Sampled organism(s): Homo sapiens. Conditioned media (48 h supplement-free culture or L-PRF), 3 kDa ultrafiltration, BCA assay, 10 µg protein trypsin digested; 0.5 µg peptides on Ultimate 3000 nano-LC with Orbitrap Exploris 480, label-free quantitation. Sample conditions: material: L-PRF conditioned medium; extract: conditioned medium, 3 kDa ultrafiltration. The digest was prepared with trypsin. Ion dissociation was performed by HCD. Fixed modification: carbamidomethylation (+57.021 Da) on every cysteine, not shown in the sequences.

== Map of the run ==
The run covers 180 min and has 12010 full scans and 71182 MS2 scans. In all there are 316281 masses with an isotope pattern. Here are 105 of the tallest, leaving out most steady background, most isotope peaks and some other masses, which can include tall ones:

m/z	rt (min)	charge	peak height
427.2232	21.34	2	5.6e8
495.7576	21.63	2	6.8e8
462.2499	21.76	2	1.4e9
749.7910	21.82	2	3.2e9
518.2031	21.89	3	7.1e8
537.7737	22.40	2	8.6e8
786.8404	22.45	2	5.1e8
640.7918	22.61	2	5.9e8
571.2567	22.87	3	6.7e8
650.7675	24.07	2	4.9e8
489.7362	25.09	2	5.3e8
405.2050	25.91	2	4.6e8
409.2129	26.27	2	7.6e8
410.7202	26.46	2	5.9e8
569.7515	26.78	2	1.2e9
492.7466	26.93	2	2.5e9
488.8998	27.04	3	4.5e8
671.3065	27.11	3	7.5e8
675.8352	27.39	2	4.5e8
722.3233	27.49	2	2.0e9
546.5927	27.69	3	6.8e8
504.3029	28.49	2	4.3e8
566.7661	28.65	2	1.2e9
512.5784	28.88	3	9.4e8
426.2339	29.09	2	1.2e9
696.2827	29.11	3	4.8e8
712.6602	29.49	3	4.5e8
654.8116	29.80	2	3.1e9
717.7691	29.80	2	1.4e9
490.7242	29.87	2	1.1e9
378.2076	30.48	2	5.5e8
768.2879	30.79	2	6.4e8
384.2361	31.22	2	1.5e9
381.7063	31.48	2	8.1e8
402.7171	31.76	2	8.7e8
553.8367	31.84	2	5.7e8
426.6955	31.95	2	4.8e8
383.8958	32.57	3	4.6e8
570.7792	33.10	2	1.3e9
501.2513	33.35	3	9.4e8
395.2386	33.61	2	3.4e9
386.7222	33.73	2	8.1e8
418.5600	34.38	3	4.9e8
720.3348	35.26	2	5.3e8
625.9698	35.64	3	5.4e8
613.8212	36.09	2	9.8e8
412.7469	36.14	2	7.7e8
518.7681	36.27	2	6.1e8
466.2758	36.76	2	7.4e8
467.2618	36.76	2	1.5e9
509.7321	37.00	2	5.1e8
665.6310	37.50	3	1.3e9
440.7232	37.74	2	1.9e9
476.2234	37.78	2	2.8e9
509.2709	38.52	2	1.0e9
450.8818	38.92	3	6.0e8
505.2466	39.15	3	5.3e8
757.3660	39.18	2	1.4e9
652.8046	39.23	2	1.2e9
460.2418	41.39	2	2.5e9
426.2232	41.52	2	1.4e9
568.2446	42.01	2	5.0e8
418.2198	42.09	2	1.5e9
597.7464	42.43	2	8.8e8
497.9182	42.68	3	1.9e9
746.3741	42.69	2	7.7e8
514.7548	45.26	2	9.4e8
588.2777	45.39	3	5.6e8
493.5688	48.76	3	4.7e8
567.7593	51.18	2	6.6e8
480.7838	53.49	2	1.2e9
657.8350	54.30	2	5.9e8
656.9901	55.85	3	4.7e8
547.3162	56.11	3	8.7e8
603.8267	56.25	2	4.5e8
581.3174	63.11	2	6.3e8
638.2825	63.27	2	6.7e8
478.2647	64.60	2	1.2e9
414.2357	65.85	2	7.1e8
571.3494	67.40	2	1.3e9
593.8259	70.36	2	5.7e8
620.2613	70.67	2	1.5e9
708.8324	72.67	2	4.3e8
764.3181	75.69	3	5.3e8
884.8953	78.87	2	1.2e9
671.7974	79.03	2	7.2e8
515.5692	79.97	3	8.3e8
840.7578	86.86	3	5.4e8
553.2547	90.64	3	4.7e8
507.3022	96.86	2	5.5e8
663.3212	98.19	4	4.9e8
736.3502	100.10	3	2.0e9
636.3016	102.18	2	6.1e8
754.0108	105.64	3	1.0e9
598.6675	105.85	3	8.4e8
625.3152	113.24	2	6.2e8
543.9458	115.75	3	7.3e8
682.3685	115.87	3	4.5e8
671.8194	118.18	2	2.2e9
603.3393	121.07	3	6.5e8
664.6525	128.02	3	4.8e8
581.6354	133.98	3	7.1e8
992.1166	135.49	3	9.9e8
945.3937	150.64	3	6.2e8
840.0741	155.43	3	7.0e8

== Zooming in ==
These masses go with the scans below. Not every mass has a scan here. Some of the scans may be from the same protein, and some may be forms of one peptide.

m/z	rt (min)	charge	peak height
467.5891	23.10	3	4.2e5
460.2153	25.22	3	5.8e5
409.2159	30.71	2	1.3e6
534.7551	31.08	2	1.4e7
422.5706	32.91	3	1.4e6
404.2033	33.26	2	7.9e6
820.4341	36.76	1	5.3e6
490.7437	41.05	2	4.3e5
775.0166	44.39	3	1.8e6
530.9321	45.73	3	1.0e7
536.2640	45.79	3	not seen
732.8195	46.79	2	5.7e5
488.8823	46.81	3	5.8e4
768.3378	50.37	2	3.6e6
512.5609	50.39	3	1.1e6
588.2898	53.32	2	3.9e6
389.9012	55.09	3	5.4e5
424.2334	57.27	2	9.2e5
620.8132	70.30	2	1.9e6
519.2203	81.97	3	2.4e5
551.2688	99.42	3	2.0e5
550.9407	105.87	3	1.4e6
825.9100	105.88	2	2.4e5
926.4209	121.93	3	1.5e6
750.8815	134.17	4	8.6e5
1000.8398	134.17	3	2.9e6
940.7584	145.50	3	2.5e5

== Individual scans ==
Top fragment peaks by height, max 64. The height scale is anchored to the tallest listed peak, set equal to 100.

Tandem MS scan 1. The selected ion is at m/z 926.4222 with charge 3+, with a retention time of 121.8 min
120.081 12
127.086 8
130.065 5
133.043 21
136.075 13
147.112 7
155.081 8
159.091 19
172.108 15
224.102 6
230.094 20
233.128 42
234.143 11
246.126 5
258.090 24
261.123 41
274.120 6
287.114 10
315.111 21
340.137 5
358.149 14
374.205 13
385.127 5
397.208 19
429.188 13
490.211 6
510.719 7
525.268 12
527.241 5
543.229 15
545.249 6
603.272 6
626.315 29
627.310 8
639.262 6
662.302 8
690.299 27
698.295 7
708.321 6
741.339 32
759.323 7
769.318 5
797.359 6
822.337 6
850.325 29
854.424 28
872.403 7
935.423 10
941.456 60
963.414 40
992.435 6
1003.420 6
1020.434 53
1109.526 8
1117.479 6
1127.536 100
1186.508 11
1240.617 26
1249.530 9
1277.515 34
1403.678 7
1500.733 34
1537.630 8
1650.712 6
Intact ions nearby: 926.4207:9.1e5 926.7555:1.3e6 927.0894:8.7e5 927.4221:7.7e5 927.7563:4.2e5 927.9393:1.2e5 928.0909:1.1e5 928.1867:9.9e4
Top hit: GYHANFCLGPCPYIWSLDTQYSK [confident]
Peak labels:
120.081 12 Imm-F
127.086 8 internal GP-CO
130.065 5 ?
133.043 21 Imm-C(cam)
136.075 13 Imm-Y
147.112 7 y1+
155.081 8 internal GP
159.091 19 Imm-W
172.108 15 ?
224.102 6 ?
230.094 20 internal PC-CO
233.128 42 internal PY-CO
234.143 11 y2+
246.126 5 internal CL-CO
258.090 24 internal PC
261.123 41 internal PY
274.120 6 internal CL
287.114 10 ?
315.111 21 internal GPC
340.137 5 b3-H2O+
358.149 14 b3+
374.205 13 internal PYI
385.127 5 ?
397.208 19 y3+
429.188 13 b4+
490.211 6 ?
510.719 7 b9++
525.268 12 y4+
527.241 5 ?
543.229 15 b5+
545.249 6 ?
603.272 6 ?
626.315 29 y5+
627.310 8 ?
639.262 6 b11++
662.302 8 a6+
690.299 27 b6+
698.295 7 ?
708.321 6 ?
741.339 32 y6+
759.323 7 ?
769.318 5 b13++
797.359 6 ?
822.337 6 a7+
850.325 29 b7+
854.424 28 y7+
872.403 7 ?
935.423 10 a8+
941.456 60 y8+
963.414 40 b8+
992.435 6 a9+
1003.420 6 ?
1020.434 53 b9+
1109.526 8 y9-H2O+
1117.479 6 b10+
1127.536 100 y9+
1186.508 11 ?
1240.617 26 y10+
1249.530 9 ?
1277.515 34 b11+
1403.678 7 y11+
1500.733 34 y12+
1537.630 8 b13+
1650.712 6 b14+

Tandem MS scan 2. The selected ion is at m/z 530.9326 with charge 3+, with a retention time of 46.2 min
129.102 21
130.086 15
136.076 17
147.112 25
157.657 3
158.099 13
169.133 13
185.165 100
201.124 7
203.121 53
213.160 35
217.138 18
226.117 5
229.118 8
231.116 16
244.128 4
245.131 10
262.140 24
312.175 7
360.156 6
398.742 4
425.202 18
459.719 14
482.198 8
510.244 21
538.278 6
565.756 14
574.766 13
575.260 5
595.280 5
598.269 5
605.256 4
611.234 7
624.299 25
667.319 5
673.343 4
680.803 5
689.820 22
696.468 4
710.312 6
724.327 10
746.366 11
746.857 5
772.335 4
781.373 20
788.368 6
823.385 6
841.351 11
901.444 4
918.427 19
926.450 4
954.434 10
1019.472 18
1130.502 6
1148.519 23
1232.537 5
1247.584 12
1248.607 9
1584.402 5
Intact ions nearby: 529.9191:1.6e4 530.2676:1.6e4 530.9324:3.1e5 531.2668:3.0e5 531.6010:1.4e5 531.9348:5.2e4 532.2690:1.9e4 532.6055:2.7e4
Top hit: VLMVETHNEIYDK [confident]
Peak labels:
129.102 21 y1-H2O+
130.086 15 y1-NH3+
136.076 17 Imm-Y
147.112 25 y1+
157.657 3 ?
158.099 13 ?
169.133 13 ?
185.165 100 a2+
201.124 7 internal VE-CO
203.121 53 internal MV-CO
213.160 35 b2+
217.138 18 internal LM-CO
226.117 5 ?
229.118 8 internal VE
231.116 16 internal MV
244.128 4 y2-H2O+
245.131 10 internal LM
262.140 24 y2+
312.175 7 ?
360.156 6 internal MVE
398.742 4 ?
425.202 18 y3+
459.719 14 y7++
482.198 8 internal ETHN
510.244 21 y8++
538.278 6 y4+
565.756 14 y9-H2O++
574.766 13 y9++
575.260 5 ?
595.280 5 ?
598.269 5 ?
605.256 4 ?
611.234 7 ?
624.299 25 y10++
667.319 5 y5+
673.343 4 ?
680.803 5 y11-H2O++
689.820 22 y11++
696.468 4 ?
710.312 6 ?
724.327 10 ?
746.366 11 y12++
746.857 5 ?
772.335 4 ?
781.373 20 y6+
788.368 6 ?
823.385 6 ?
841.351 11 ?
901.444 4 ?
918.427 19 y7+
926.450 4 ?
954.434 10 ?
1019.472 18 y8+
1130.502 6 y9-H2O+
1148.519 23 y9+
1232.537 5 ?
1247.584 12 y10+
1248.607 9 ?
1584.402 5 ?

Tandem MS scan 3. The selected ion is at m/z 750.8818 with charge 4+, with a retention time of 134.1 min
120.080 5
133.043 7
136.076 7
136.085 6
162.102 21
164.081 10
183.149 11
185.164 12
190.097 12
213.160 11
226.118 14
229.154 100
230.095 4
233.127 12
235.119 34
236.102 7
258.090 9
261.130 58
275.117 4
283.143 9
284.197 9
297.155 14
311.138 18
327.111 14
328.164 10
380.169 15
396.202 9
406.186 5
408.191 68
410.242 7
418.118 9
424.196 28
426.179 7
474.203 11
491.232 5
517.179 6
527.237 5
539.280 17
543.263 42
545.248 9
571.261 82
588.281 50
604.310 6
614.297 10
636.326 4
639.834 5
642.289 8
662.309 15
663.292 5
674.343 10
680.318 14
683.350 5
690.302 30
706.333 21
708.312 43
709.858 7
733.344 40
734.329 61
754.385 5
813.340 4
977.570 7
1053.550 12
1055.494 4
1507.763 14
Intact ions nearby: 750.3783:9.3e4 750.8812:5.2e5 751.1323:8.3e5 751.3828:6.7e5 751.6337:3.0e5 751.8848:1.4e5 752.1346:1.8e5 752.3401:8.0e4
Top hit: VLALYNQHNPGASAAPCCVPQALEPLPI [probable]
Peak labels:
120.080 5 ?
133.043 7 Imm-C(cam)
136.076 7 Imm-Y
136.085 6 ?
162.102 21 ?
164.081 10 ?
183.149 11 ?
185.164 12 a2+
190.097 12 ?
213.160 11 b2+
226.118 14 ?
229.154 100 y2+
230.095 4 ?
233.127 12 ?
235.119 34 ?
236.102 7 ?
258.090 9 ?
261.130 58 ?
275.117 4 ?
283.143 9 ?
284.197 9 b3+
297.155 14 ?
311.138 18 ?
327.111 14 ?
328.164 10 ?
380.169 15 ?
396.202 9 ?
406.186 5 ?
408.191 68 ?
410.242 7 ?
418.118 9 ?
424.196 28 ?
426.179 7 ?
474.203 11 ?
491.232 5 ?
517.179 6 ?
527.237 5 ?
539.280 17 ?
543.263 42 ?
545.248 9 ?
571.261 82 ?
588.281 50 ?
604.310 6 b11++
614.297 10 ?
636.326 4 ?
639.834 5 b12++
642.289 8 ?
662.309 15 ?
663.292 5 ?
674.343 10 b13-H2O++
680.318 14 ?
683.350 5 b13++
690.302 30 ?
706.333 21 ?
708.312 43 ?
709.858 7 b14-H2O++
733.344 40 ?
734.329 61 ?
754.385 5 b15++
813.340 4 ?
977.570 7 y9+
1053.550 12 b9+
1055.494 4 ?
1507.763 14 b15+

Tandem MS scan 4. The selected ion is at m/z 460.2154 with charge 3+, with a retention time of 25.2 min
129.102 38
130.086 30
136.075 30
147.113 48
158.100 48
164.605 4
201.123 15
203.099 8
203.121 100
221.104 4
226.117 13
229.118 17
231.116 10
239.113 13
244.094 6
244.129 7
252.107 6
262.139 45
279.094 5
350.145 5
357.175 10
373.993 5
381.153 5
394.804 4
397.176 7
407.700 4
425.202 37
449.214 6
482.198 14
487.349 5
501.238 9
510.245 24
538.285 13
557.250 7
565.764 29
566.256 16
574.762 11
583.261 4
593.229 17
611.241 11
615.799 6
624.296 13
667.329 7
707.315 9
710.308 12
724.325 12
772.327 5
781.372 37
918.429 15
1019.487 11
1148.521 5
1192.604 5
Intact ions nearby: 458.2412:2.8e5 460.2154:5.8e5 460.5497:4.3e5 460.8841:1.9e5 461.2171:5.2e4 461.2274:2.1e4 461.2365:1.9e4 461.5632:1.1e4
Compared with scan 2, the neutral mass is about 212.15 Da lighter. Recurring here: that scan's y5+, y6+, y7+, y8+, y8++, y9+, y9++ and y10++.
Top hit: MVETHNEIYDK [confident]
Peak labels:
129.102 38 y1-H2O+
130.086 30 y1-NH3+
136.075 30 Imm-Y
147.113 48 y1+
158.100 48 ?
164.605 4 ?
201.123 15 internal VE-CO
203.099 8 ?
203.121 100 a2+
221.104 4 internal TH-H2O
226.117 13 ?
229.118 17 internal VE
231.116 10 b2+
239.113 13 internal TH
244.094 6 internal NE
244.129 7 y2-H2O+
252.107 6 internal HN
262.139 45 y2+
279.094 5 internal YD
350.145 5 ?
357.175 10 internal NEI
373.993 5 ?
381.153 5 internal HNE
394.804 4 ?
397.176 7 ?
407.700 4 ?
425.202 37 y3+
449.214 6 ?
482.198 14 internal ETHN
487.349 5 ?
501.238 9 y8-H2O++
510.245 24 y8++
538.285 13 y4+
557.250 7 ?
565.764 29 y9-H2O++
566.256 16 y9-NH3++
574.762 11 y9++
583.261 4 ?
593.229 17 ?
611.241 11 ?
615.799 6 ?
624.296 13 y10++
667.329 7 y5+
707.315 9 ?
710.308 12 ?
724.325 12 ?
772.327 5 ?
781.372 37 y6+
918.429 15 y7+
1019.487 11 y8+
1148.521 5 y9+
1192.604 5 ?

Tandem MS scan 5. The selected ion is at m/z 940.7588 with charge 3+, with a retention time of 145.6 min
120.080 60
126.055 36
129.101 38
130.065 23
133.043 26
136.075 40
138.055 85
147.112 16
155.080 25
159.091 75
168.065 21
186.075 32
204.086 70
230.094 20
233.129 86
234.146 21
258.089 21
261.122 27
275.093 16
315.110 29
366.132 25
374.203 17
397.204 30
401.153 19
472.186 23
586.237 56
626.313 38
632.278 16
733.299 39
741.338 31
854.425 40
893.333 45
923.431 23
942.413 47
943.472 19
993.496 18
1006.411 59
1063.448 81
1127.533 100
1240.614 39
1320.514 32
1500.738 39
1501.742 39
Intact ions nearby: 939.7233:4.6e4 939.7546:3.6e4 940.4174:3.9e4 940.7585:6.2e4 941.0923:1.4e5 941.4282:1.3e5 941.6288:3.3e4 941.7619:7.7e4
Against scan 1, the neutral mass is about 43.01 Da heavier. The peaks in common include that scan's y2+, y3+, y5+, y6+, y7+, y9+, y10+ and y12+. Moved by the same mass: scan 1's b3+ to 401.153, b4+ to 472.186, b5+ to 586.237, b6+ to 733.299, b7+ to 893.333.
Top hit: (carb)-GYHANFCLGPCPYIWSLDTQYSK [probable]
Peak labels:
120.080 60 Imm-F
126.055 36 ?
129.101 38 y1-H2O+
130.065 23 ?
133.043 26 Imm-C(cam)
136.075 40 Imm-Y
138.055 85 ?
147.112 16 y1+
155.080 25 internal GP
159.091 75 Imm-W
168.065 21 ?
186.075 32 ?
204.086 70 ?
230.094 20 internal PC-CO
233.129 86 internal PY-CO
234.146 21 y2+
258.089 21 internal PC
261.122 27 internal PY
275.093 16 ?
315.110 29 internal GPC
366.132 25 ?
374.203 17 internal PYI
397.204 30 y3+
401.153 19 b3+
472.186 23 b4+
586.237 56 b5+
626.313 38 y5+
632.278 16 ?
733.299 39 b6+
741.338 31 y6+
854.425 40 y7+
893.333 45 b7+
923.431 23 y8-H2O+
942.413 47 ?
943.472 19 ?
993.496 18 ?
1006.411 59 b8+
1063.448 81 b9+
1127.533 100 y9+
1240.614 39 y10+
1320.514 32 b11+
1500.738 39 y12+
1501.742 39 y12+ isotope

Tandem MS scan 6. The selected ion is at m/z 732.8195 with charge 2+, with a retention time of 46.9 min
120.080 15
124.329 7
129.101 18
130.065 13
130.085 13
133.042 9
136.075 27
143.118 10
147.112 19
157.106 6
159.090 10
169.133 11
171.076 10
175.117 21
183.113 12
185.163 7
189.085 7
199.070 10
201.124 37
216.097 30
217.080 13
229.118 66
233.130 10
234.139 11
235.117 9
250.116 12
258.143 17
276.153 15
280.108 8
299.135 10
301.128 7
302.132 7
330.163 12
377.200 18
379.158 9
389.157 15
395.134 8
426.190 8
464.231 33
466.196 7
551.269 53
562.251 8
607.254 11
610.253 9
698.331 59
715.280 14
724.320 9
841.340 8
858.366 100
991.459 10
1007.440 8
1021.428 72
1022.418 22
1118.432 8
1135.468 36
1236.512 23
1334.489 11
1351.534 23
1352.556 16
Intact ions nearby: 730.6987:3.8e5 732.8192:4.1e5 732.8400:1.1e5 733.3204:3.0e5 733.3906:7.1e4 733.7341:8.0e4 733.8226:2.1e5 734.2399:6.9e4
Top hit: LDTNYCFSSTEK [confident]
Peak labels:
120.080 15 Imm-F
124.329 7 ?
129.101 18 y1-H2O+
130.065 13 ?
130.085 13 y1-NH3+
133.042 9 Imm-C(cam)
136.075 27 Imm-Y
143.118 10 ?
147.112 19 y1+
157.106 6 ?
159.090 10 ?
169.133 11 ?
171.076 10 internal ST-H2O
175.117 21 ?
183.113 12 ?
185.163 7 ?
189.085 7 internal ST
199.070 10 internal DT-H2O
201.124 37 a2+
216.097 30 internal TN
217.080 13 internal DT
229.118 66 b2+
233.130 10 ?
234.139 11 ?
235.117 9 ?
250.116 12 ?
258.143 17 y2-H2O+
276.153 15 y2+
280.108 8 ?
299.135 10 ?
301.128 7 ?
302.132 7 ?
330.163 12 b3+
377.200 18 y3+
379.158 9 internal TNY
389.157 15 ?
395.134 8 internal CFS
426.190 8 b4-H2O+
464.231 33 y4+
466.196 7 ?
551.269 53 y5+
562.251 8 ?
607.254 11 ?
610.253 9 y10-NH3++
698.331 59 y6+
715.280 14 ?
724.320 9 ?
841.340 8 y7-NH3+
858.366 100 y7+
991.459 10 ?
1007.440 8 ?
1021.428 72 y8+
1022.418 22 ?
1118.432 8 y9-NH3+
1135.468 36 y9+
1236.512 23 y10+
1334.489 11 ?
1351.534 23 y11+
1352.556 16 ?

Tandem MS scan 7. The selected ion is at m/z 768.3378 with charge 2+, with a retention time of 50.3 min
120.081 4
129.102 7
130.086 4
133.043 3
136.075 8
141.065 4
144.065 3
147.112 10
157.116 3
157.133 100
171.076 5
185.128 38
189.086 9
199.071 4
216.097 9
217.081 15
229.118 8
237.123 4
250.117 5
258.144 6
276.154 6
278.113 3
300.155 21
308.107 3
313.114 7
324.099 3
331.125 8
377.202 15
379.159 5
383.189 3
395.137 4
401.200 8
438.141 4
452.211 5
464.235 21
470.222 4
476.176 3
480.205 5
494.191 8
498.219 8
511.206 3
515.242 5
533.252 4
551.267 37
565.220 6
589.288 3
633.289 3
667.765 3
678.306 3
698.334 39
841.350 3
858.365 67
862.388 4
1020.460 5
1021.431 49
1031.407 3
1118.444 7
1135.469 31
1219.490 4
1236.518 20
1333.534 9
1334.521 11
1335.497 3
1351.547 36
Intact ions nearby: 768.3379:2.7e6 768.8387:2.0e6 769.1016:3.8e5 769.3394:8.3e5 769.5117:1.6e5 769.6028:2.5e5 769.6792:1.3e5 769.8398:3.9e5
Relative to scan 6, this peptide measures about 71.04 Da heavier. The peaks in common include scan 6's y4+, y5+, y6+, y7+, y8+, y9+, y10+ and y11+. Moved by the same mass: that scan's b2+ to 300.155 (b3+ here), b3+ to 401.200 (b4+ here).
Top hit: ALDTNYCFSSTEK [confident]
Peak labels:
120.081 4 Imm-F
129.102 7 y1-H2O+
130.086 4 y1-NH3+
133.043 3 Imm-C(cam)
136.075 8 Imm-Y
141.065 4 ?
144.065 3 ?
147.112 10 y1+
157.116 3 ?
157.133 100 a2+
171.076 5 internal ST-H2O
185.128 38 b2+
189.086 9 internal ST
199.071 4 internal DT-H2O
216.097 9 internal TN
217.081 15 internal DT
229.118 8 internal LD
237.123 4 ?
250.117 5 internal NY-CO
258.144 6 y2-H2O+
276.154 6 y2+
278.113 3 internal NY
300.155 21 b3+
308.107 3 internal CF
313.114 7 internal DTN-H2O
324.099 3 internal YC
331.125 8 internal DTN
377.202 15 y3+
379.159 5 internal TNY
383.189 3 b4-H2O+
395.137 4 internal CFS
401.200 8 b4+
438.141 4 internal NYC
452.211 5 ?
464.235 21 y4+
470.222 4 ?
476.176 3 ?
480.205 5 ?
494.191 8 internal DTNY
498.219 8 b5-NH3+
511.206 3 ?
515.242 5 b5+
533.252 4 y5-H2O+
551.267 37 y5+
565.220 6 ?
589.288 3 ?
633.289 3 ?
667.765 3 y11-NH3++
678.306 3 b6+
698.334 39 y6+
841.350 3 ?
858.365 67 y7+
862.388 4 ?
1020.460 5 ?
1021.431 49 y8+
1031.407 3 ?
1118.444 7 y9-NH3+
1135.469 31 y9+
1219.490 4 y10-NH3+
1236.518 20 y10+
1333.534 9 y11-H2O+
1334.521 11 y11-NH3+
1335.497 3 ?
1351.547 36 y11+

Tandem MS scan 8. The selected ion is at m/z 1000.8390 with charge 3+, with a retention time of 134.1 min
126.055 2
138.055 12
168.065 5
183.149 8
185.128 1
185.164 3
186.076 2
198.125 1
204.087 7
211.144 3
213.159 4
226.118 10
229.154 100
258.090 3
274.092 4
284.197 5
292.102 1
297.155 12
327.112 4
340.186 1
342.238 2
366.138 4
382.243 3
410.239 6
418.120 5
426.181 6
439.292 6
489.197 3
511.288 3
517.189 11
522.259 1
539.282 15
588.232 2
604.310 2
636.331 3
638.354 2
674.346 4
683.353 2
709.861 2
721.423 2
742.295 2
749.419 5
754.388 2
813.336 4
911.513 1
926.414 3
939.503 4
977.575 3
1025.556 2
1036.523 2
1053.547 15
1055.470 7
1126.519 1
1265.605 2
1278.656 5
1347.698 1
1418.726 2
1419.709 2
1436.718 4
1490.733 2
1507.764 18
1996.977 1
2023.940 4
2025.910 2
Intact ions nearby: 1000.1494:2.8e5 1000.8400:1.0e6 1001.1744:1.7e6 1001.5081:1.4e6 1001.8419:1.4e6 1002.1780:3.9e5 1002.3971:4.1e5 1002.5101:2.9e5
Same neutral mass as scan 3, at another charge and at about the same time. The peaks in common include scan 3's b3+, b9+, b11++, b13++, b15+, b15++, y2+ and y9+.
Top hit: VLALYNQHNPGASAAPCCVPQALEPLPI [probable]
Peak labels:
126.055 2 ?
138.055 12 ?
168.065 5 ?
183.149 8 ?
185.128 1 internal LA
185.164 3 a2+
186.076 2 ?
198.125 1 internal PQ-CO
204.087 7 ?
211.144 3 y2-H2O+
213.159 4 b2+
226.118 10 internal PQ
229.154 100 y2+
258.090 3 internal PC
274.092 4 ?
284.197 5 b3+
292.102 1 ?
297.155 12 internal PQA
327.112 4 ?
340.186 1 internal LEP
342.238 2 y3+
366.138 4 ?
382.243 3 ?
410.239 6 internal PQAL
418.120 5 internal PCC
426.181 6 ?
439.292 6 y4+
489.197 3 ?
511.288 3 ?
517.189 11 internal PCCV
522.259 1 ?
539.282 15 internal PQALE
588.232 2 ?
604.310 2 b11++
636.331 3 internal PQALEP
638.354 2 ?
674.346 4 b13-H2O++
683.353 2 b13++
709.861 2 b14-H2O++
721.423 2 ?
742.295 2 ?
749.419 5 ?
754.388 2 b15++
813.336 4 ?
911.513 1 a8+
926.414 3 ?
939.503 4 b8+
977.575 3 y9+
1025.556 2 a9+
1036.523 2 b9-NH3+
1053.547 15 b9+
1055.470 7 ?
1126.519 1 ?
1265.605 2 ?
1278.656 5 b12+
1347.698 1 ?
1418.726 2 b14-H2O+
1419.709 2 b14-NH3+
1436.718 4 b14+
1490.733 2 b15-NH3+
1507.764 18 b15+
1996.977 1 ?
2023.940 4 b19+
2025.910 2 ?

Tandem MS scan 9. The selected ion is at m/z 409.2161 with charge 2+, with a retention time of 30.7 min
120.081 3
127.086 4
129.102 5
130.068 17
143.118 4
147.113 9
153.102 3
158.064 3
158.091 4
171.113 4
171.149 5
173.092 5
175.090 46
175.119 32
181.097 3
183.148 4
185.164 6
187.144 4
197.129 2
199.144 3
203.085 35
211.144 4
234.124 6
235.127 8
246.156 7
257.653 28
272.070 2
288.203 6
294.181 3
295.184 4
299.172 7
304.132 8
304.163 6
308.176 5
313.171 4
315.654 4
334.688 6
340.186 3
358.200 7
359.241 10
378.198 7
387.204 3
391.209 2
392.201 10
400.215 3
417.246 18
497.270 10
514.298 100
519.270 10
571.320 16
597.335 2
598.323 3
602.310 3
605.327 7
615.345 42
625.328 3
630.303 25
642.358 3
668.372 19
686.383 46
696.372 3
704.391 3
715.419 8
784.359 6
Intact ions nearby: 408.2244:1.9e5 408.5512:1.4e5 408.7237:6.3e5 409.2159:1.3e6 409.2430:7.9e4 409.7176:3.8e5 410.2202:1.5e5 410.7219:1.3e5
Top hit: MATPLER [confident]
Peak labels:
120.081 3 ?
127.086 4 ?
129.102 5 ?
130.068 17 ?
143.118 4 ?
147.113 9 ?
153.102 3 ?
158.064 3 ?
158.091 4 y1-NH3+
171.113 4 ?
171.149 5 ?
173.092 5 internal AT
175.090 46 a2+
175.119 32 y1+
181.097 3 ?
183.148 4 internal PL-CO
185.164 6 ?
187.144 4 ?
197.129 2 ?
199.144 3 ?
203.085 35 b2+
211.144 4 internal PL
234.124 6 ?
235.127 8 ?
246.156 7 ?
257.653 28 y4++
272.070 2 ?
288.203 6 ?
294.181 3 ?
295.184 4 ?
299.172 7 y5-H2O++
304.132 8 b3+
304.163 6 y2+
308.176 5 y5++
313.171 4 ?
315.654 4 ?
334.688 6 y6-H2O++
340.186 3 internal PLE
358.200 7 ?
359.241 10 ?
378.198 7 ?
387.204 3 ?
391.209 2 ?
392.201 10 ?
400.215 3 ?
417.246 18 y3+
497.270 10 y4-NH3+
514.298 100 y4+
519.270 10 ?
571.320 16 ?
597.335 2 y5-H2O+
598.323 3 y5-NH3+
602.310 3 ?
605.327 7 ?
615.345 42 y5+
625.328 3 ?
630.303 25 ?
642.358 3 ?
668.372 19 y6-H2O+
686.383 46 y6+
696.372 3 ?
704.391 3 ?
715.419 8 ?
784.359 6 ?

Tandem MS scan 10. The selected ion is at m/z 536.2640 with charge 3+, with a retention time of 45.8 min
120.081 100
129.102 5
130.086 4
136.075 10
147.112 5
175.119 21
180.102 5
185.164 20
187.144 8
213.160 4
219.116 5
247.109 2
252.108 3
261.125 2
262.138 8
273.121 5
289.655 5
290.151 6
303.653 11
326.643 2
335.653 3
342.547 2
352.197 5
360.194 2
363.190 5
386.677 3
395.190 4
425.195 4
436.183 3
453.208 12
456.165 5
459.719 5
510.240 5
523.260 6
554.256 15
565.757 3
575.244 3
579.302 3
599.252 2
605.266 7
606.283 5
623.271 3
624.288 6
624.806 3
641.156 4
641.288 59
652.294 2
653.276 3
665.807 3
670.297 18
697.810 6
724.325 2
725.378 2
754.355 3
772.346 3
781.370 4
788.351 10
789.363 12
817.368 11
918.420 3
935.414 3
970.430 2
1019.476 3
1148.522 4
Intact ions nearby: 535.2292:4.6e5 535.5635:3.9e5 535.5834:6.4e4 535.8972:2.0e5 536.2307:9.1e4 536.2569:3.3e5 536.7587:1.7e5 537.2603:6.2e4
Relative to scan 2, the neutral mass is about 15.99 Da heavier. Recurring here: scan 2's y3+, y6+, y7+, y7++, y8+, y8++, y9+ and y10++. Moved by the same mass, divided by the ion's charge: scan 2's y11++ to 697.810, y12++ to 754.355.
Top hit: VLM(ox)VETHNEIYDK [confident]
Peak labels:
120.081 100 ?
129.102 5 y1-H2O+
130.086 4 y1-NH3+
136.075 10 Imm-Y
147.112 5 y1+
175.119 21 ?
180.102 5 ?
185.164 20 a2+
187.144 8 ?
213.160 4 b2+
219.116 5 ?
247.109 2 ?
252.108 3 ?
261.125 2 ?
262.138 8 y2+
273.121 5 ?
289.655 5 ?
290.151 6 ?
303.653 11 ?
326.643 2 ?
335.653 3 ?
342.547 2 ?
352.197 5 ?
360.194 2 b3+
363.190 5 ?
386.677 3 ?
395.190 4 ?
425.195 4 y3+
436.183 3 ?
453.208 12 ?
456.165 5 ?
459.719 5 y7++
510.240 5 y8++
523.260 6 ?
554.256 15 ?
565.757 3 y9-H2O++
575.244 3 ?
579.302 3 ?
599.252 2 ?
605.266 7 ?
606.283 5 ?
623.271 3 ?
624.288 6 y10++
624.806 3 ?
641.156 4 ?
641.288 59 ?
652.294 2 ?
653.276 3 ?
665.807 3 ?
670.297 18 ?
697.810 6 y11++
724.325 2 ?
725.378 2 ?
754.355 3 y12++
772.346 3 ?
781.370 4 y6+
788.351 10 ?
789.363 12 ?
817.368 11 ?
918.420 3 y7+
935.414 3 ?
970.430 2 ?
1019.476 3 y8+
1148.522 4 y9+

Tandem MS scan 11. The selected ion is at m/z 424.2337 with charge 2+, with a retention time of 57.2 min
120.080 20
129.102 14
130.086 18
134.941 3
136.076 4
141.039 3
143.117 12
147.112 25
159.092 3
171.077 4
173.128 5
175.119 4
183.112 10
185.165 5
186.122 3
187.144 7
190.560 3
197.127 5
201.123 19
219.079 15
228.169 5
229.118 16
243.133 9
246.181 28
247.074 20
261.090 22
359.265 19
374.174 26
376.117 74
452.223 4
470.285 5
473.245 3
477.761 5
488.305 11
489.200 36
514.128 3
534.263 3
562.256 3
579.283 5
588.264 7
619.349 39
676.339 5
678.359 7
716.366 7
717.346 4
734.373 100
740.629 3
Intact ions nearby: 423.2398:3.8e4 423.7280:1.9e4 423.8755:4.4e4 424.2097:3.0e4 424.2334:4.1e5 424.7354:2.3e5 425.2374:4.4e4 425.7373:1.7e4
Top hit: IDMELVK [confident]
Peak labels:
120.080 20 ?
129.102 14 y1-H2O+
130.086 18 y1-NH3+
134.941 3 ?
136.076 4 ?
141.039 3 ?
143.117 12 ?
147.112 25 y1+
159.092 3 ?
171.077 4 ?
173.128 5 ?
175.119 4 ?
183.112 10 ?
185.165 5 ?
186.122 3 ?
187.144 7 ?
190.560 3 ?
197.127 5 ?
201.123 19 a2+
219.079 15 internal DM-CO
228.169 5 y2-H2O+
229.118 16 b2+
243.133 9 internal EL
246.181 28 y2+
247.074 20 internal DM
261.090 22 internal ME
359.265 19 y3+
374.174 26 internal MEL
376.117 74 internal DME
452.223 4 ?
470.285 5 ?
473.245 3 internal MELV
477.761 5 ?
488.305 11 y4+
489.200 36 b4+
514.128 3 ?
534.263 3 ?
562.256 3 ?
579.283 5 ?
588.264 7 ?
619.349 39 y5+
676.339 5 ?
678.359 7 ?
716.366 7 y6-H2O+
717.346 4 y6-NH3+
734.373 100 y6+
740.629 3 ?

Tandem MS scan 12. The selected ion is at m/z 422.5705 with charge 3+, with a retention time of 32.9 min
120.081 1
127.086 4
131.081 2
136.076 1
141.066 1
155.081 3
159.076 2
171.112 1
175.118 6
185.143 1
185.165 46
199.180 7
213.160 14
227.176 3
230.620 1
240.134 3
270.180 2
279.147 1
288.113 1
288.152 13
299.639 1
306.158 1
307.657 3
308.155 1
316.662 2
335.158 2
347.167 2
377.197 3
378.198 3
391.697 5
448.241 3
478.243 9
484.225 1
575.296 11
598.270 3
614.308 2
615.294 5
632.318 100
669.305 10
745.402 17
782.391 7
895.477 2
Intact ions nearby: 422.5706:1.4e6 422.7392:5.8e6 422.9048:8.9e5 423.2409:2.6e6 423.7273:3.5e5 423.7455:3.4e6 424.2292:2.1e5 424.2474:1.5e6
Top hit: GTVIIIANHGDR [confident]
Peak labels:
120.081 1 ?
127.086 4 ?
131.081 2 a2+
136.076 1 ?
141.066 1 b2-H2O+
155.081 3 ?
159.076 2 b2+
171.112 1 ?
175.118 6 y1+
185.143 1 ?
185.165 46 ?
199.180 7 ?
213.160 14 ?
227.176 3 ?
230.620 1 ?
240.134 3 b3-H2O+
270.180 2 ?
279.147 1 ?
288.113 1 ?
288.152 13 ?
299.639 1 y5++
306.158 1 ?
307.657 3 ?
308.155 1 ?
316.662 2 ?
335.158 2 y6++
347.167 2 y3+
377.197 3 ?
378.198 3 ?
391.697 5 y7++
448.241 3 y8++
478.243 9 ?
484.225 1 y4+
575.296 11 ?
598.270 3 y5+
614.308 2 ?
615.294 5 ?
632.318 100 ?
669.305 10 y6+
745.402 17 ?
782.391 7 y7+
895.477 2 y8+

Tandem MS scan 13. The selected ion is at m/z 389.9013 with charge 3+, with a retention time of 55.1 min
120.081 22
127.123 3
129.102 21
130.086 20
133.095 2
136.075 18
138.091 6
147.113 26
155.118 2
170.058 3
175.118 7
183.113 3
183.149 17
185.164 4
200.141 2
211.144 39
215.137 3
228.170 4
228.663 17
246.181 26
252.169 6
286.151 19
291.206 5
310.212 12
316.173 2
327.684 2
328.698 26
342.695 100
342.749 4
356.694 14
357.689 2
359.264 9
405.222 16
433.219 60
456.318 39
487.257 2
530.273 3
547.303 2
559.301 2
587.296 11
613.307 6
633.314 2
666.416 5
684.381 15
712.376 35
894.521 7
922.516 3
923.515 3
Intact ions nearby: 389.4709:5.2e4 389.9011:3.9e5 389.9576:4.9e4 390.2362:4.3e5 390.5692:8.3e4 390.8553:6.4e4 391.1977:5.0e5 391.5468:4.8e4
Top hit: REFPT(-h2o)VPLVK [probable]
Peak labels:
120.081 22 Imm-F
127.123 3 ?
129.102 21 y1-H2O+
130.086 20 y1-NH3+
133.095 2 ?
136.075 18 ?
138.091 6 ?
147.113 26 y1+
155.118 2 internal T(-h2o)V-CO
170.058 3 ?
175.118 7 ?
183.113 3 internal T(-h2o)V
183.149 17 internal PL-CO
185.164 4 ?
200.141 2 ?
211.144 39 internal PL
215.137 3 ?
228.170 4 y2-H2O+
228.663 17 y4++
246.181 26 y2+
252.169 6 ?
286.151 19 b2+
291.206 5 ?
310.212 12 internal VPL
316.173 2 ?
327.684 2 ?
328.698 26 ?
342.695 100 ?
342.749 4 ?
356.694 14 b6++
357.689 2 ?
359.264 9 y3+
405.222 16 b7++
433.219 60 b3+
456.318 39 y4+
487.257 2 ?
530.273 3 b4+
547.303 2 ?
559.301 2 ?
587.296 11 ?
613.307 6 b5+
633.314 2 ?
666.416 5 ?
684.381 15 a6+
712.376 35 b6+
894.521 7 a8+
922.516 3 b8+
923.515 3 b8+ isotope

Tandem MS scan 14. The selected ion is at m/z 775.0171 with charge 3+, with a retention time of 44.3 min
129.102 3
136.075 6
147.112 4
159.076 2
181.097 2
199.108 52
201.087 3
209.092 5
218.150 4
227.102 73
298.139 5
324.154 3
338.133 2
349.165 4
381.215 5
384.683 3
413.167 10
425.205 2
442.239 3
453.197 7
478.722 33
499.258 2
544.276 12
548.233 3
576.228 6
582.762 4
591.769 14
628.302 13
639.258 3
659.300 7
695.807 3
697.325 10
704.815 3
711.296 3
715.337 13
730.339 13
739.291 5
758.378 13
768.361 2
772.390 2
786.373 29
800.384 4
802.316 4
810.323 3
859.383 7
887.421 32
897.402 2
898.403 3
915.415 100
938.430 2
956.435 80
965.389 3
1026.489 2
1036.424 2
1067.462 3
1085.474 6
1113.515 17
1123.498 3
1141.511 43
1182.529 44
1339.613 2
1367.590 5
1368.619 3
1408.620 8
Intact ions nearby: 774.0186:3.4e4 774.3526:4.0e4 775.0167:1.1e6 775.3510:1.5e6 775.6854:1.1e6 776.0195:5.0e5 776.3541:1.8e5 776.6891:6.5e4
Top hit: DRVAGESAEPEPEPEADYYAK [confident]
Peak labels:
129.102 3 y1-H2O+
136.075 6 Imm-Y
147.112 4 y1+
159.076 2 internal SA
181.097 2 ?
199.108 52 internal EP-CO
201.087 3 internal AE
209.092 5 internal EP-H2O
218.150 4 y2+
227.102 73 internal EP
298.139 5 internal AEP
324.154 3 internal PEP
338.133 2 ?
349.165 4 b7-H2O++
381.215 5 y3+
384.683 3 b8-H2O++
413.167 10 internal PEAD
425.205 2 ?
442.239 3 b4+
453.197 7 internal EPEP
478.722 33 y8++
499.258 2 b5+
544.276 12 y4+
548.233 3 ?
576.228 6 internal PEADY
582.762 4 y10-H2O++
591.769 14 y10++
628.302 13 b6+
639.258 3 internal PEPEAD
659.300 7 y5+
695.807 3 y12-H2O++
697.325 10 b7-H2O+
704.815 3 y12++
711.296 3 ?
715.337 13 b7+
730.339 13 y6+
739.291 5 internal PEADYY
758.378 13 a8+
768.361 2 b8-H2O+
772.390 2 ?
786.373 29 b8+
800.384 4 ?
802.316 4 ?
810.323 3 ?
859.383 7 y7+
887.421 32 a9+
897.402 2 b9-H2O+
898.403 3 ?
915.415 100 b9+
938.430 2 y8-H2O+
956.435 80 y8+
965.389 3 ?
1026.489 2 ?
1036.424 2 ?
1067.462 3 y9-H2O+
1085.474 6 y9+
1113.515 17 a11+
1123.498 3 b11-H2O+
1141.511 43 b11+
1182.529 44 y10+
1339.613 2 a13+
1367.590 5 b13+
1368.619 3 ?
1408.620 8 y12+

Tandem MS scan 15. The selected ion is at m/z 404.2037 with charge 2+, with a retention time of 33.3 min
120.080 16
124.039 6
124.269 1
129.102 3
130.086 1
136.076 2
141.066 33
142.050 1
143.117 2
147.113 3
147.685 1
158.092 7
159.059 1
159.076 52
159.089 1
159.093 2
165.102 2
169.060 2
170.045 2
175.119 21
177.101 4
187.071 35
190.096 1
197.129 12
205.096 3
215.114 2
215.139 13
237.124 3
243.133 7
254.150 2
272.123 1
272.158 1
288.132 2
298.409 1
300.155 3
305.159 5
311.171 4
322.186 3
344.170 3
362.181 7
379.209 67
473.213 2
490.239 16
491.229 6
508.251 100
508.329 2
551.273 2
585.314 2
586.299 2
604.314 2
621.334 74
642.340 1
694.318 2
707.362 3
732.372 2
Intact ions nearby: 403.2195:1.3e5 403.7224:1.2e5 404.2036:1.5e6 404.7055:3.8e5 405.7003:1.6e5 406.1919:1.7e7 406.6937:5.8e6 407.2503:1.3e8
Top hit: GEIEGFR [confident]
Peak labels:
120.080 16 Imm-F
124.039 6 ?
124.269 1 ?
129.102 3 ?
130.086 1 ?
136.076 2 ?
141.066 33 ?
142.050 1 ?
143.117 2 ?
147.113 3 ?
147.685 1 ?
158.092 7 y1-NH3+
159.059 1 ?
159.076 52 a2+
159.089 1 ?
159.093 2 ?
165.102 2 ?
169.060 2 b2-H2O+
170.045 2 ?
175.119 21 y1+
177.101 4 internal GF-CO
187.071 35 b2+
190.096 1 ?
197.129 12 ?
205.096 3 internal GF
215.114 2 ?
215.139 13 internal EI-CO
237.124 3 ?
243.133 7 internal EI
254.150 2 ?
272.123 1 ?
272.158 1 a3+
288.132 2 ?
298.409 1 ?
300.155 3 b3+
305.159 5 y2-NH3+
311.171 4 y5++
322.186 3 y2+
344.170 3 ?
362.181 7 y3-NH3+
379.209 67 y3+
473.213 2 ?
490.239 16 y4-H2O+
491.229 6 y4-NH3+
508.251 100 y4+
508.329 2 ?
551.273 2 ?
585.314 2 ?
586.299 2 ?
604.314 2 y5-NH3+
621.334 74 y5+
642.340 1 ?
694.318 2 ?
707.362 3 ?
732.372 2 y6-H2O+

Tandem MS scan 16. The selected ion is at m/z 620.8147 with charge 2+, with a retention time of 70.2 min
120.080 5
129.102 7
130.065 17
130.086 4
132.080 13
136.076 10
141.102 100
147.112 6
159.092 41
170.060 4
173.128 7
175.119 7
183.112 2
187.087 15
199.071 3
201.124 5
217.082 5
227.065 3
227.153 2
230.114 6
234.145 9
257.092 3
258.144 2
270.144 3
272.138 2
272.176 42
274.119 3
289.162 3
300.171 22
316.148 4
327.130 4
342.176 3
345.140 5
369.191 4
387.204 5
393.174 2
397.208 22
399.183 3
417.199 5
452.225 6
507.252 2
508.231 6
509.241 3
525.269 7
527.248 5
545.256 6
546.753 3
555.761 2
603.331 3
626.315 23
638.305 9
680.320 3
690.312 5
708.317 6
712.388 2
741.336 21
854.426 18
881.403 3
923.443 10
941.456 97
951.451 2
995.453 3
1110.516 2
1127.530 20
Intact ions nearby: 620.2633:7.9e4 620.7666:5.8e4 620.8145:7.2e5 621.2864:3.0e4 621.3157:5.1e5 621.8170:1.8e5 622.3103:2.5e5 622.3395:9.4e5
Against scan 1, the neutral mass is about 1536.63 Da lighter. The peaks in common include that scan's y2+, y3+, y4+, y5+, y6+, y7+, y8+ and y9+.
Top hit: IWSLDTQYSK [confident]
Peak labels:
120.080 5 ?
129.102 7 y1-H2O+
130.065 17 ?
130.086 4 y1-NH3+
132.080 13 ?
136.076 10 Imm-Y
141.102 100 ?
147.112 6 y1+
159.092 41 Imm-W
170.060 4 ?
173.128 7 internal SL-CO
175.119 7 ?
183.112 2 internal SL-H2O
187.087 15 ?
199.071 3 internal DT-H2O
201.124 5 internal SL
217.082 5 internal DT
227.065 3 ?
227.153 2 ?
230.114 6 internal TQ
234.145 9 y2+
257.092 3 ?
258.144 2 ?
270.144 3 ?
272.138 2 ?
272.176 42 a2+
274.119 3 internal WS
289.162 3 ?
300.171 22 b2+
316.148 4 internal SLD
327.130 4 internal DTQ-H2O
342.176 3 ?
345.140 5 internal DTQ
369.191 4 b3-H2O+
387.204 5 b3+
393.174 2 internal TQY
397.208 22 y3+
399.183 3 ?
417.199 5 internal SLDT
452.225 6 ?
507.252 2 y4-H2O+
508.231 6 ?
509.241 3 ?
525.269 7 y4+
527.248 5 ?
545.256 6 ?
546.753 3 ?
555.761 2 y9-NH3++
603.331 3 ?
626.315 23 y5+
638.305 9 ?
680.320 3 ?
690.312 5 ?
708.317 6 ?
712.388 2 ?
741.336 21 y6+
854.426 18 y7+
881.403 3 ?
923.443 10 y8-H2O+
941.456 97 y8+
951.451 2 ?
995.453 3 ?
1110.516 2 y9-NH3+
1127.530 20 y9+

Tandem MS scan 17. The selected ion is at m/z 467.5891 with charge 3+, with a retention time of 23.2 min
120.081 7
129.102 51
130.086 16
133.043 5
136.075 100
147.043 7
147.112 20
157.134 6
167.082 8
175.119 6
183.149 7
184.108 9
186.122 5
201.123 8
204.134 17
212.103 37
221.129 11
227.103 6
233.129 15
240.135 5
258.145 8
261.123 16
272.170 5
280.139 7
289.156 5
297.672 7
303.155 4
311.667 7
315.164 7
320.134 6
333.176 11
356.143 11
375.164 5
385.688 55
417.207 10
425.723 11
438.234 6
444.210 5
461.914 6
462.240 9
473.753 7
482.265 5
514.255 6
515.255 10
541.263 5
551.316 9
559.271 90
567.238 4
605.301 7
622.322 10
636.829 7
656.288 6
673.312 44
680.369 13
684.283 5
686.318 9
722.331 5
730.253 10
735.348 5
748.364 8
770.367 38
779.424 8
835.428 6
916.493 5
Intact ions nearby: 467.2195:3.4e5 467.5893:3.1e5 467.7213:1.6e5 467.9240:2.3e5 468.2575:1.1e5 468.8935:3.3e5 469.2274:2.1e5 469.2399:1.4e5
Top hit: KVEQHVELYQK [confident]
Peak labels:
120.081 7 ?
129.102 51 y1-H2O+
130.086 16 y1-NH3+
133.043 5 ?
136.075 100 Imm-Y
147.043 7 ?
147.112 20 y1+
157.134 6 ?
167.082 8 ?
175.119 6 ?
183.149 7 ?
184.108 9 ?
186.122 5 ?
201.123 8 ?
204.134 17 ?
212.103 37 ?
221.129 11 ?
227.103 6 ?
233.129 15 ?
240.135 5 ?
258.145 8 y2-NH3+
261.123 16 ?
272.170 5 ?
280.139 7 ?
289.156 5 ?
297.672 7 ?
303.155 4 b5-NH3++
311.667 7 b5++
315.164 7 ?
320.134 6 ?
333.176 11 ?
356.143 11 ?
375.164 5 ?
385.688 55 ?
417.207 10 b7-NH3++
425.723 11 b7++
438.234 6 y3+
444.210 5 ?
461.914 6 precursor-NH3+++
462.240 9 ?
473.753 7 b8-NH3++
482.265 5 b8++
514.255 6 y8-NH3++
515.255 10 ?
541.263 5 ?
551.316 9 y4+
559.271 90 ?
567.238 4 ?
605.301 7 b5-NH3+
622.322 10 b5+
636.829 7 y10++
656.288 6 ?
673.312 44 ?
680.369 13 y5+
684.283 5 ?
686.318 9 ?
722.331 5 ?
730.253 10 ?
735.348 5 ?
748.364 8 ?
770.367 38 ?
779.424 8 y6+
835.428 6 ?
916.493 5 y7+

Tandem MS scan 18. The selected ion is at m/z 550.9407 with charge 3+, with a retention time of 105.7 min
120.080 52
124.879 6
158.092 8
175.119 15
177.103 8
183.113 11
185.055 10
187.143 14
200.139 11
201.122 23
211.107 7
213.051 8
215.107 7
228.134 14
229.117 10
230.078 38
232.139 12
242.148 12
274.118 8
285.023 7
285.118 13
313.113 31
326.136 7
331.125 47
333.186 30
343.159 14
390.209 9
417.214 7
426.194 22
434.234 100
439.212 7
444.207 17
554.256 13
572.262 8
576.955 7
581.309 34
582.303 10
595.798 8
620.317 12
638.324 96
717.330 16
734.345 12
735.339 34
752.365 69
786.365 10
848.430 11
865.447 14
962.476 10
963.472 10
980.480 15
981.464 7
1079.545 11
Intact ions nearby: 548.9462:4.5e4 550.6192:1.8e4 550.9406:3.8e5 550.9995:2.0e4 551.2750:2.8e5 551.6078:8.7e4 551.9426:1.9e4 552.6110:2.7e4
Top hit: DNTLQVDINGFTTGR [confident]
Peak labels:
120.080 52 Imm-F
124.879 6 ?
158.092 8 y1-NH3+
175.119 15 y1+
177.103 8 ?
183.113 11 ?
185.055 10 ?
187.143 14 ?
200.139 11 internal QV-CO
201.122 23 internal DI-CO
211.107 7 ?
213.051 8 b2-NH3+
215.107 7 ?
228.134 14 internal QV
229.117 10 internal DI
230.078 38 b2+
232.139 12 y2+
242.148 12 internal LQ
274.118 8 ?
285.023 7 ?
285.118 13 ?
313.113 31 b3-H2O+
326.136 7 ?
331.125 47 b3+
333.186 30 y3+
343.159 14 internal QVD
390.209 9 ?
417.214 7 y4-NH3+
426.194 22 b4-H2O+
434.234 100 y4+
439.212 7 ?
444.207 17 b4+
554.256 13 b5-H2O+
572.262 8 b5+
576.955 7 ?
581.309 34 y5+
582.303 10 ?
595.798 8 y11-NH3++
620.317 12 y6-H2O+
638.324 96 y6+
717.330 16 ?
734.345 12 y7-H2O+
735.339 34 y7-NH3+
752.365 69 y7+
786.365 10 b7+
848.430 11 y8-NH3+
865.447 14 y8+
962.476 10 y9-H2O+
963.472 10 y9-H2O+ isotope
980.480 15 y9+
981.464 7 ?
1079.545 11 y10+

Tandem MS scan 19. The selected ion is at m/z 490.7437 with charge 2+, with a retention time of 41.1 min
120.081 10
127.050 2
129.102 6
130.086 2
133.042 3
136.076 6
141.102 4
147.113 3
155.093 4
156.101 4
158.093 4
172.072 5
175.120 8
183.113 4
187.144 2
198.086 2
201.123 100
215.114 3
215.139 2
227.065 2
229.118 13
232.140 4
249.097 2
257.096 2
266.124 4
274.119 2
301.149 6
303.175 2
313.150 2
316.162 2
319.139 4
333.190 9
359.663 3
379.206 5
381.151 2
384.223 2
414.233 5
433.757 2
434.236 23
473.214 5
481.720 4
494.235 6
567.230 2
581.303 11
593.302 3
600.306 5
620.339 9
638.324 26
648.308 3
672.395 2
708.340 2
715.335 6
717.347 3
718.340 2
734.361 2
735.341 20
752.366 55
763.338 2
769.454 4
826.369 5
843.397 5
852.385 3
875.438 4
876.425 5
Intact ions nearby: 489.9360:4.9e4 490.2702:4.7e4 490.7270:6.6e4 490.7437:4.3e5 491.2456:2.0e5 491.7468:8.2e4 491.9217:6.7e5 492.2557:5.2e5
Against scan 18, this peptide measures about 670.33 Da lighter. Shared peaks include that scan's y1+, y2+, y3+, y4+, y5+, y6+ and y7+.
Top hit: DINGFTTGR [confident]
Peak labels:
120.081 10 Imm-F
127.050 2 ?
129.102 6 ?
130.086 2 ?
133.042 3 ?
136.076 6 ?
141.102 4 ?
147.113 3 ?
155.093 4 ?
156.101 4 ?
158.093 4 y1-NH3+
172.072 5 internal NG
175.120 8 y1+
183.113 4 ?
187.144 2 ?
198.086 2 ?
201.123 100 a2+
215.114 3 y2-NH3+
215.139 2 ?
227.065 2 ?
229.118 13 b2+
232.140 4 y2+
249.097 2 ?
257.096 2 ?
266.124 4 ?
274.119 2 ?
301.149 6 ?
303.175 2 ?
313.150 2 ?
316.162 2 y3-NH3+
319.139 4 internal NGF
333.190 9 y3+
359.663 3 ?
379.206 5 ?
381.151 2 ?
384.223 2 ?
414.233 5 ?
433.757 2 ?
434.236 23 y4+
473.214 5 ?
481.720 4 ?
494.235 6 ?
567.230 2 ?
581.303 11 y5+
593.302 3 ?
600.306 5 ?
620.339 9 ?
638.324 26 y6+
648.308 3 ?
672.395 2 ?
708.340 2 ?
715.335 6 ?
717.347 3 ?
718.340 2 ?
734.361 2 y7-H2O+
735.341 20 y7-NH3+
752.366 55 y7+
763.338 2 ?
769.454 4 ?
826.369 5 ?
843.397 5 ?
852.385 3 ?
875.438 4 ?
876.425 5 ?

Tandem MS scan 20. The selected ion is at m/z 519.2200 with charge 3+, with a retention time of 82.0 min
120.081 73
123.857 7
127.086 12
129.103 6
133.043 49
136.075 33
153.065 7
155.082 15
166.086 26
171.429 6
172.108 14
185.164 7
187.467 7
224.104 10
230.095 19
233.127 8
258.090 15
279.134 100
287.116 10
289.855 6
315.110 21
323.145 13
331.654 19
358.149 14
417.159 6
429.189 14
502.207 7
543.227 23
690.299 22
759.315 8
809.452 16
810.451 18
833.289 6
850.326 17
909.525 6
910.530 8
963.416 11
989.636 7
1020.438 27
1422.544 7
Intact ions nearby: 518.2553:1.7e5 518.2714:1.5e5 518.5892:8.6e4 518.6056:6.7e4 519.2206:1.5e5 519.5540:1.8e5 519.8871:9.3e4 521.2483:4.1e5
Compared with scan 1, the neutral mass is about 1221.61 Da lighter. Recurring here: that scan's b3+, b4+, b5+, b6+, b7+, b8+ and b9+. Moved by the same mass: that scan's y12+ to 279.134 (y2+ here).
Top hit: GYHANFCLGPCPY [confident]
Peak labels:
120.081 73 Imm-F
123.857 7 ?
127.086 12 internal GP-CO
129.103 6 ?
133.043 49 Imm-C(cam)
136.075 33 Imm-Y
153.065 7 ?
155.082 15 internal GP
166.086 26 ?
171.429 6 ?
172.108 14 ?
185.164 7 ?
187.467 7 ?
224.104 10 ?
230.095 19 internal PC-CO
233.127 8 ?
258.090 15 internal PC
279.134 100 y2+
287.116 10 ?
289.855 6 ?
315.110 21 internal GPC
323.145 13 internal HAN
331.654 19 ?
358.149 14 b3+
417.159 6 b7-NH3++
429.189 14 b4+
502.207 7 b9-NH3++
543.227 23 b5+
690.299 22 b6+
759.315 8 ?
809.452 16 ?
810.451 18 ?
833.289 6 ?
850.326 17 b7+
909.525 6 ?
910.530 8 ?
963.416 11 b8+
989.636 7 ?
1020.438 27 b9+
1422.544 7 ?

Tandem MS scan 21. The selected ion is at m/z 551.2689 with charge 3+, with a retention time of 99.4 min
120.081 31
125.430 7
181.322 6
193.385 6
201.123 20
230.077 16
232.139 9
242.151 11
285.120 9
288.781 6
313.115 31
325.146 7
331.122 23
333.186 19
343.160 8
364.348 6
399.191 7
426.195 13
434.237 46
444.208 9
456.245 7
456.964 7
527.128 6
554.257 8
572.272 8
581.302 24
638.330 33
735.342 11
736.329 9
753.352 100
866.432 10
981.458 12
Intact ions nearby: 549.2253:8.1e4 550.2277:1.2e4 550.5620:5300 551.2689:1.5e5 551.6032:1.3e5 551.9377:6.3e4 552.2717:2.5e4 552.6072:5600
Compared with scan 18, this peptide measures about 0.98 Da heavier. The peaks in common include scan 18's b3+, b4+, b5+, y2+, y3+, y4+, y5+ and y6+. Shifted by that mass: that scan's y7+ to 753.352, y8+ to 866.432, y9+ to 981.458.
Top hit: DNTLQVDIN(deam)GFTTGR [confident]
Peak labels:
120.081 31 Imm-F
125.430 7 ?
181.322 6 ?
193.385 6 ?
201.123 20 ?
230.077 16 b2+
232.139 9 y2+
242.151 11 internal LQ
285.120 9 ?
288.781 6 ?
313.115 31 b3-H2O+
325.146 7 ?
331.122 23 b3+
333.186 19 y3+
343.160 8 internal QVD
364.348 6 ?
399.191 7 ?
426.195 13 b4-H2O+
434.237 46 y4+
444.208 9 b4+
456.245 7 internal LQVD
456.964 7 ?
527.128 6 ?
554.257 8 b5-H2O+
572.272 8 b5+
581.302 24 y5+
638.330 33 y6+
735.342 11 y7-H2O+
736.329 9 y7-NH3+
753.352 100 y7+
866.432 10 y8+
981.458 12 y9+

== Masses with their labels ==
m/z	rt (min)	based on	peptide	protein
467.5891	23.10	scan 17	KVEQHVELYQK	TGFB1
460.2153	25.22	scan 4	MVETHNEIYDK	TGFB1
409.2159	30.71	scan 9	MATPLER	TGFB1
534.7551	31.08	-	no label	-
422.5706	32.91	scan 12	GTVIIIANHGDR	UGP2
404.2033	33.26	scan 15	GEIEGFR	TGFB1
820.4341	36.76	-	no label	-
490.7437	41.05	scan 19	DINGFTTGR	TGFB1
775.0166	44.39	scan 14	DRVAGESAEPEPEPEADYYAK	TGFB1
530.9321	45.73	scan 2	VLMVETHNEIYDK	TGFB1
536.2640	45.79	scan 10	VLM(ox)VETHNEIYDK	TGFB1
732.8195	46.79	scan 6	LDTNYCFSSTEK	TGFB1
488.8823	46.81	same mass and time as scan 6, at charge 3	LDTNYCFSSTEK	TGFB1
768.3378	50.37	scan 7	ALDTNYCFSSTEK	TGFB1
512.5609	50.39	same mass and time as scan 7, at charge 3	ALDTNYCFSSTEK	TGFB1
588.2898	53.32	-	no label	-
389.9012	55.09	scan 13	REFPT(-h2o)VPLVK	UGP2
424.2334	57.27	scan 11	IDMELVK	TGFB1
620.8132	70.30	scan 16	IWSLDTQYSK	TGFB1
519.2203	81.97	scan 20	GYHANFCLGPCPY	TGFB1
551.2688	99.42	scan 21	DNTLQVDIN(deam)GFTTGR	TGFB1
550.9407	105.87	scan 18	DNTLQVDINGFTTGR	TGFB1
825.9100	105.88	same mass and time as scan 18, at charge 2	DNTLQVDINGFTTGR	TGFB1
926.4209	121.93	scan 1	GYHANFCLGPCPYIWSLDTQYSK	TGFB1
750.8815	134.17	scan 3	VLALYNQHNPGASAAPCCVPQALEPLPI	TGFB1
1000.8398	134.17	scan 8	VLALYNQHNPGASAAPCCVPQALEPLPI	TGFB1
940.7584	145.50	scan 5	(carb)-GYHANFCLGPCPYIWSLDTQYSK	TGFB1

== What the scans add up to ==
- Scans 1, 2, 3, 4, 5, 6, 7, 8, 9, 10, 11, 14, 15, 16, 17, 18, 19, 20 and 21: 15 peptides of Transforming growth factor beta-1 proprotein (TGFB1, P01137). These scans cover residues 36-42, 86-106, 111-123, 163-173, 212-218, 229-243, 261-267, 279-291 and 316-366 of its 390 residues.
- Scans 12 and 13: 2 peptides of UTP--glucose-1-phosphate uridylyltransferase (UGP2, Q16851). These scans cover residues 422-431 and 474-485 of its 508 residues.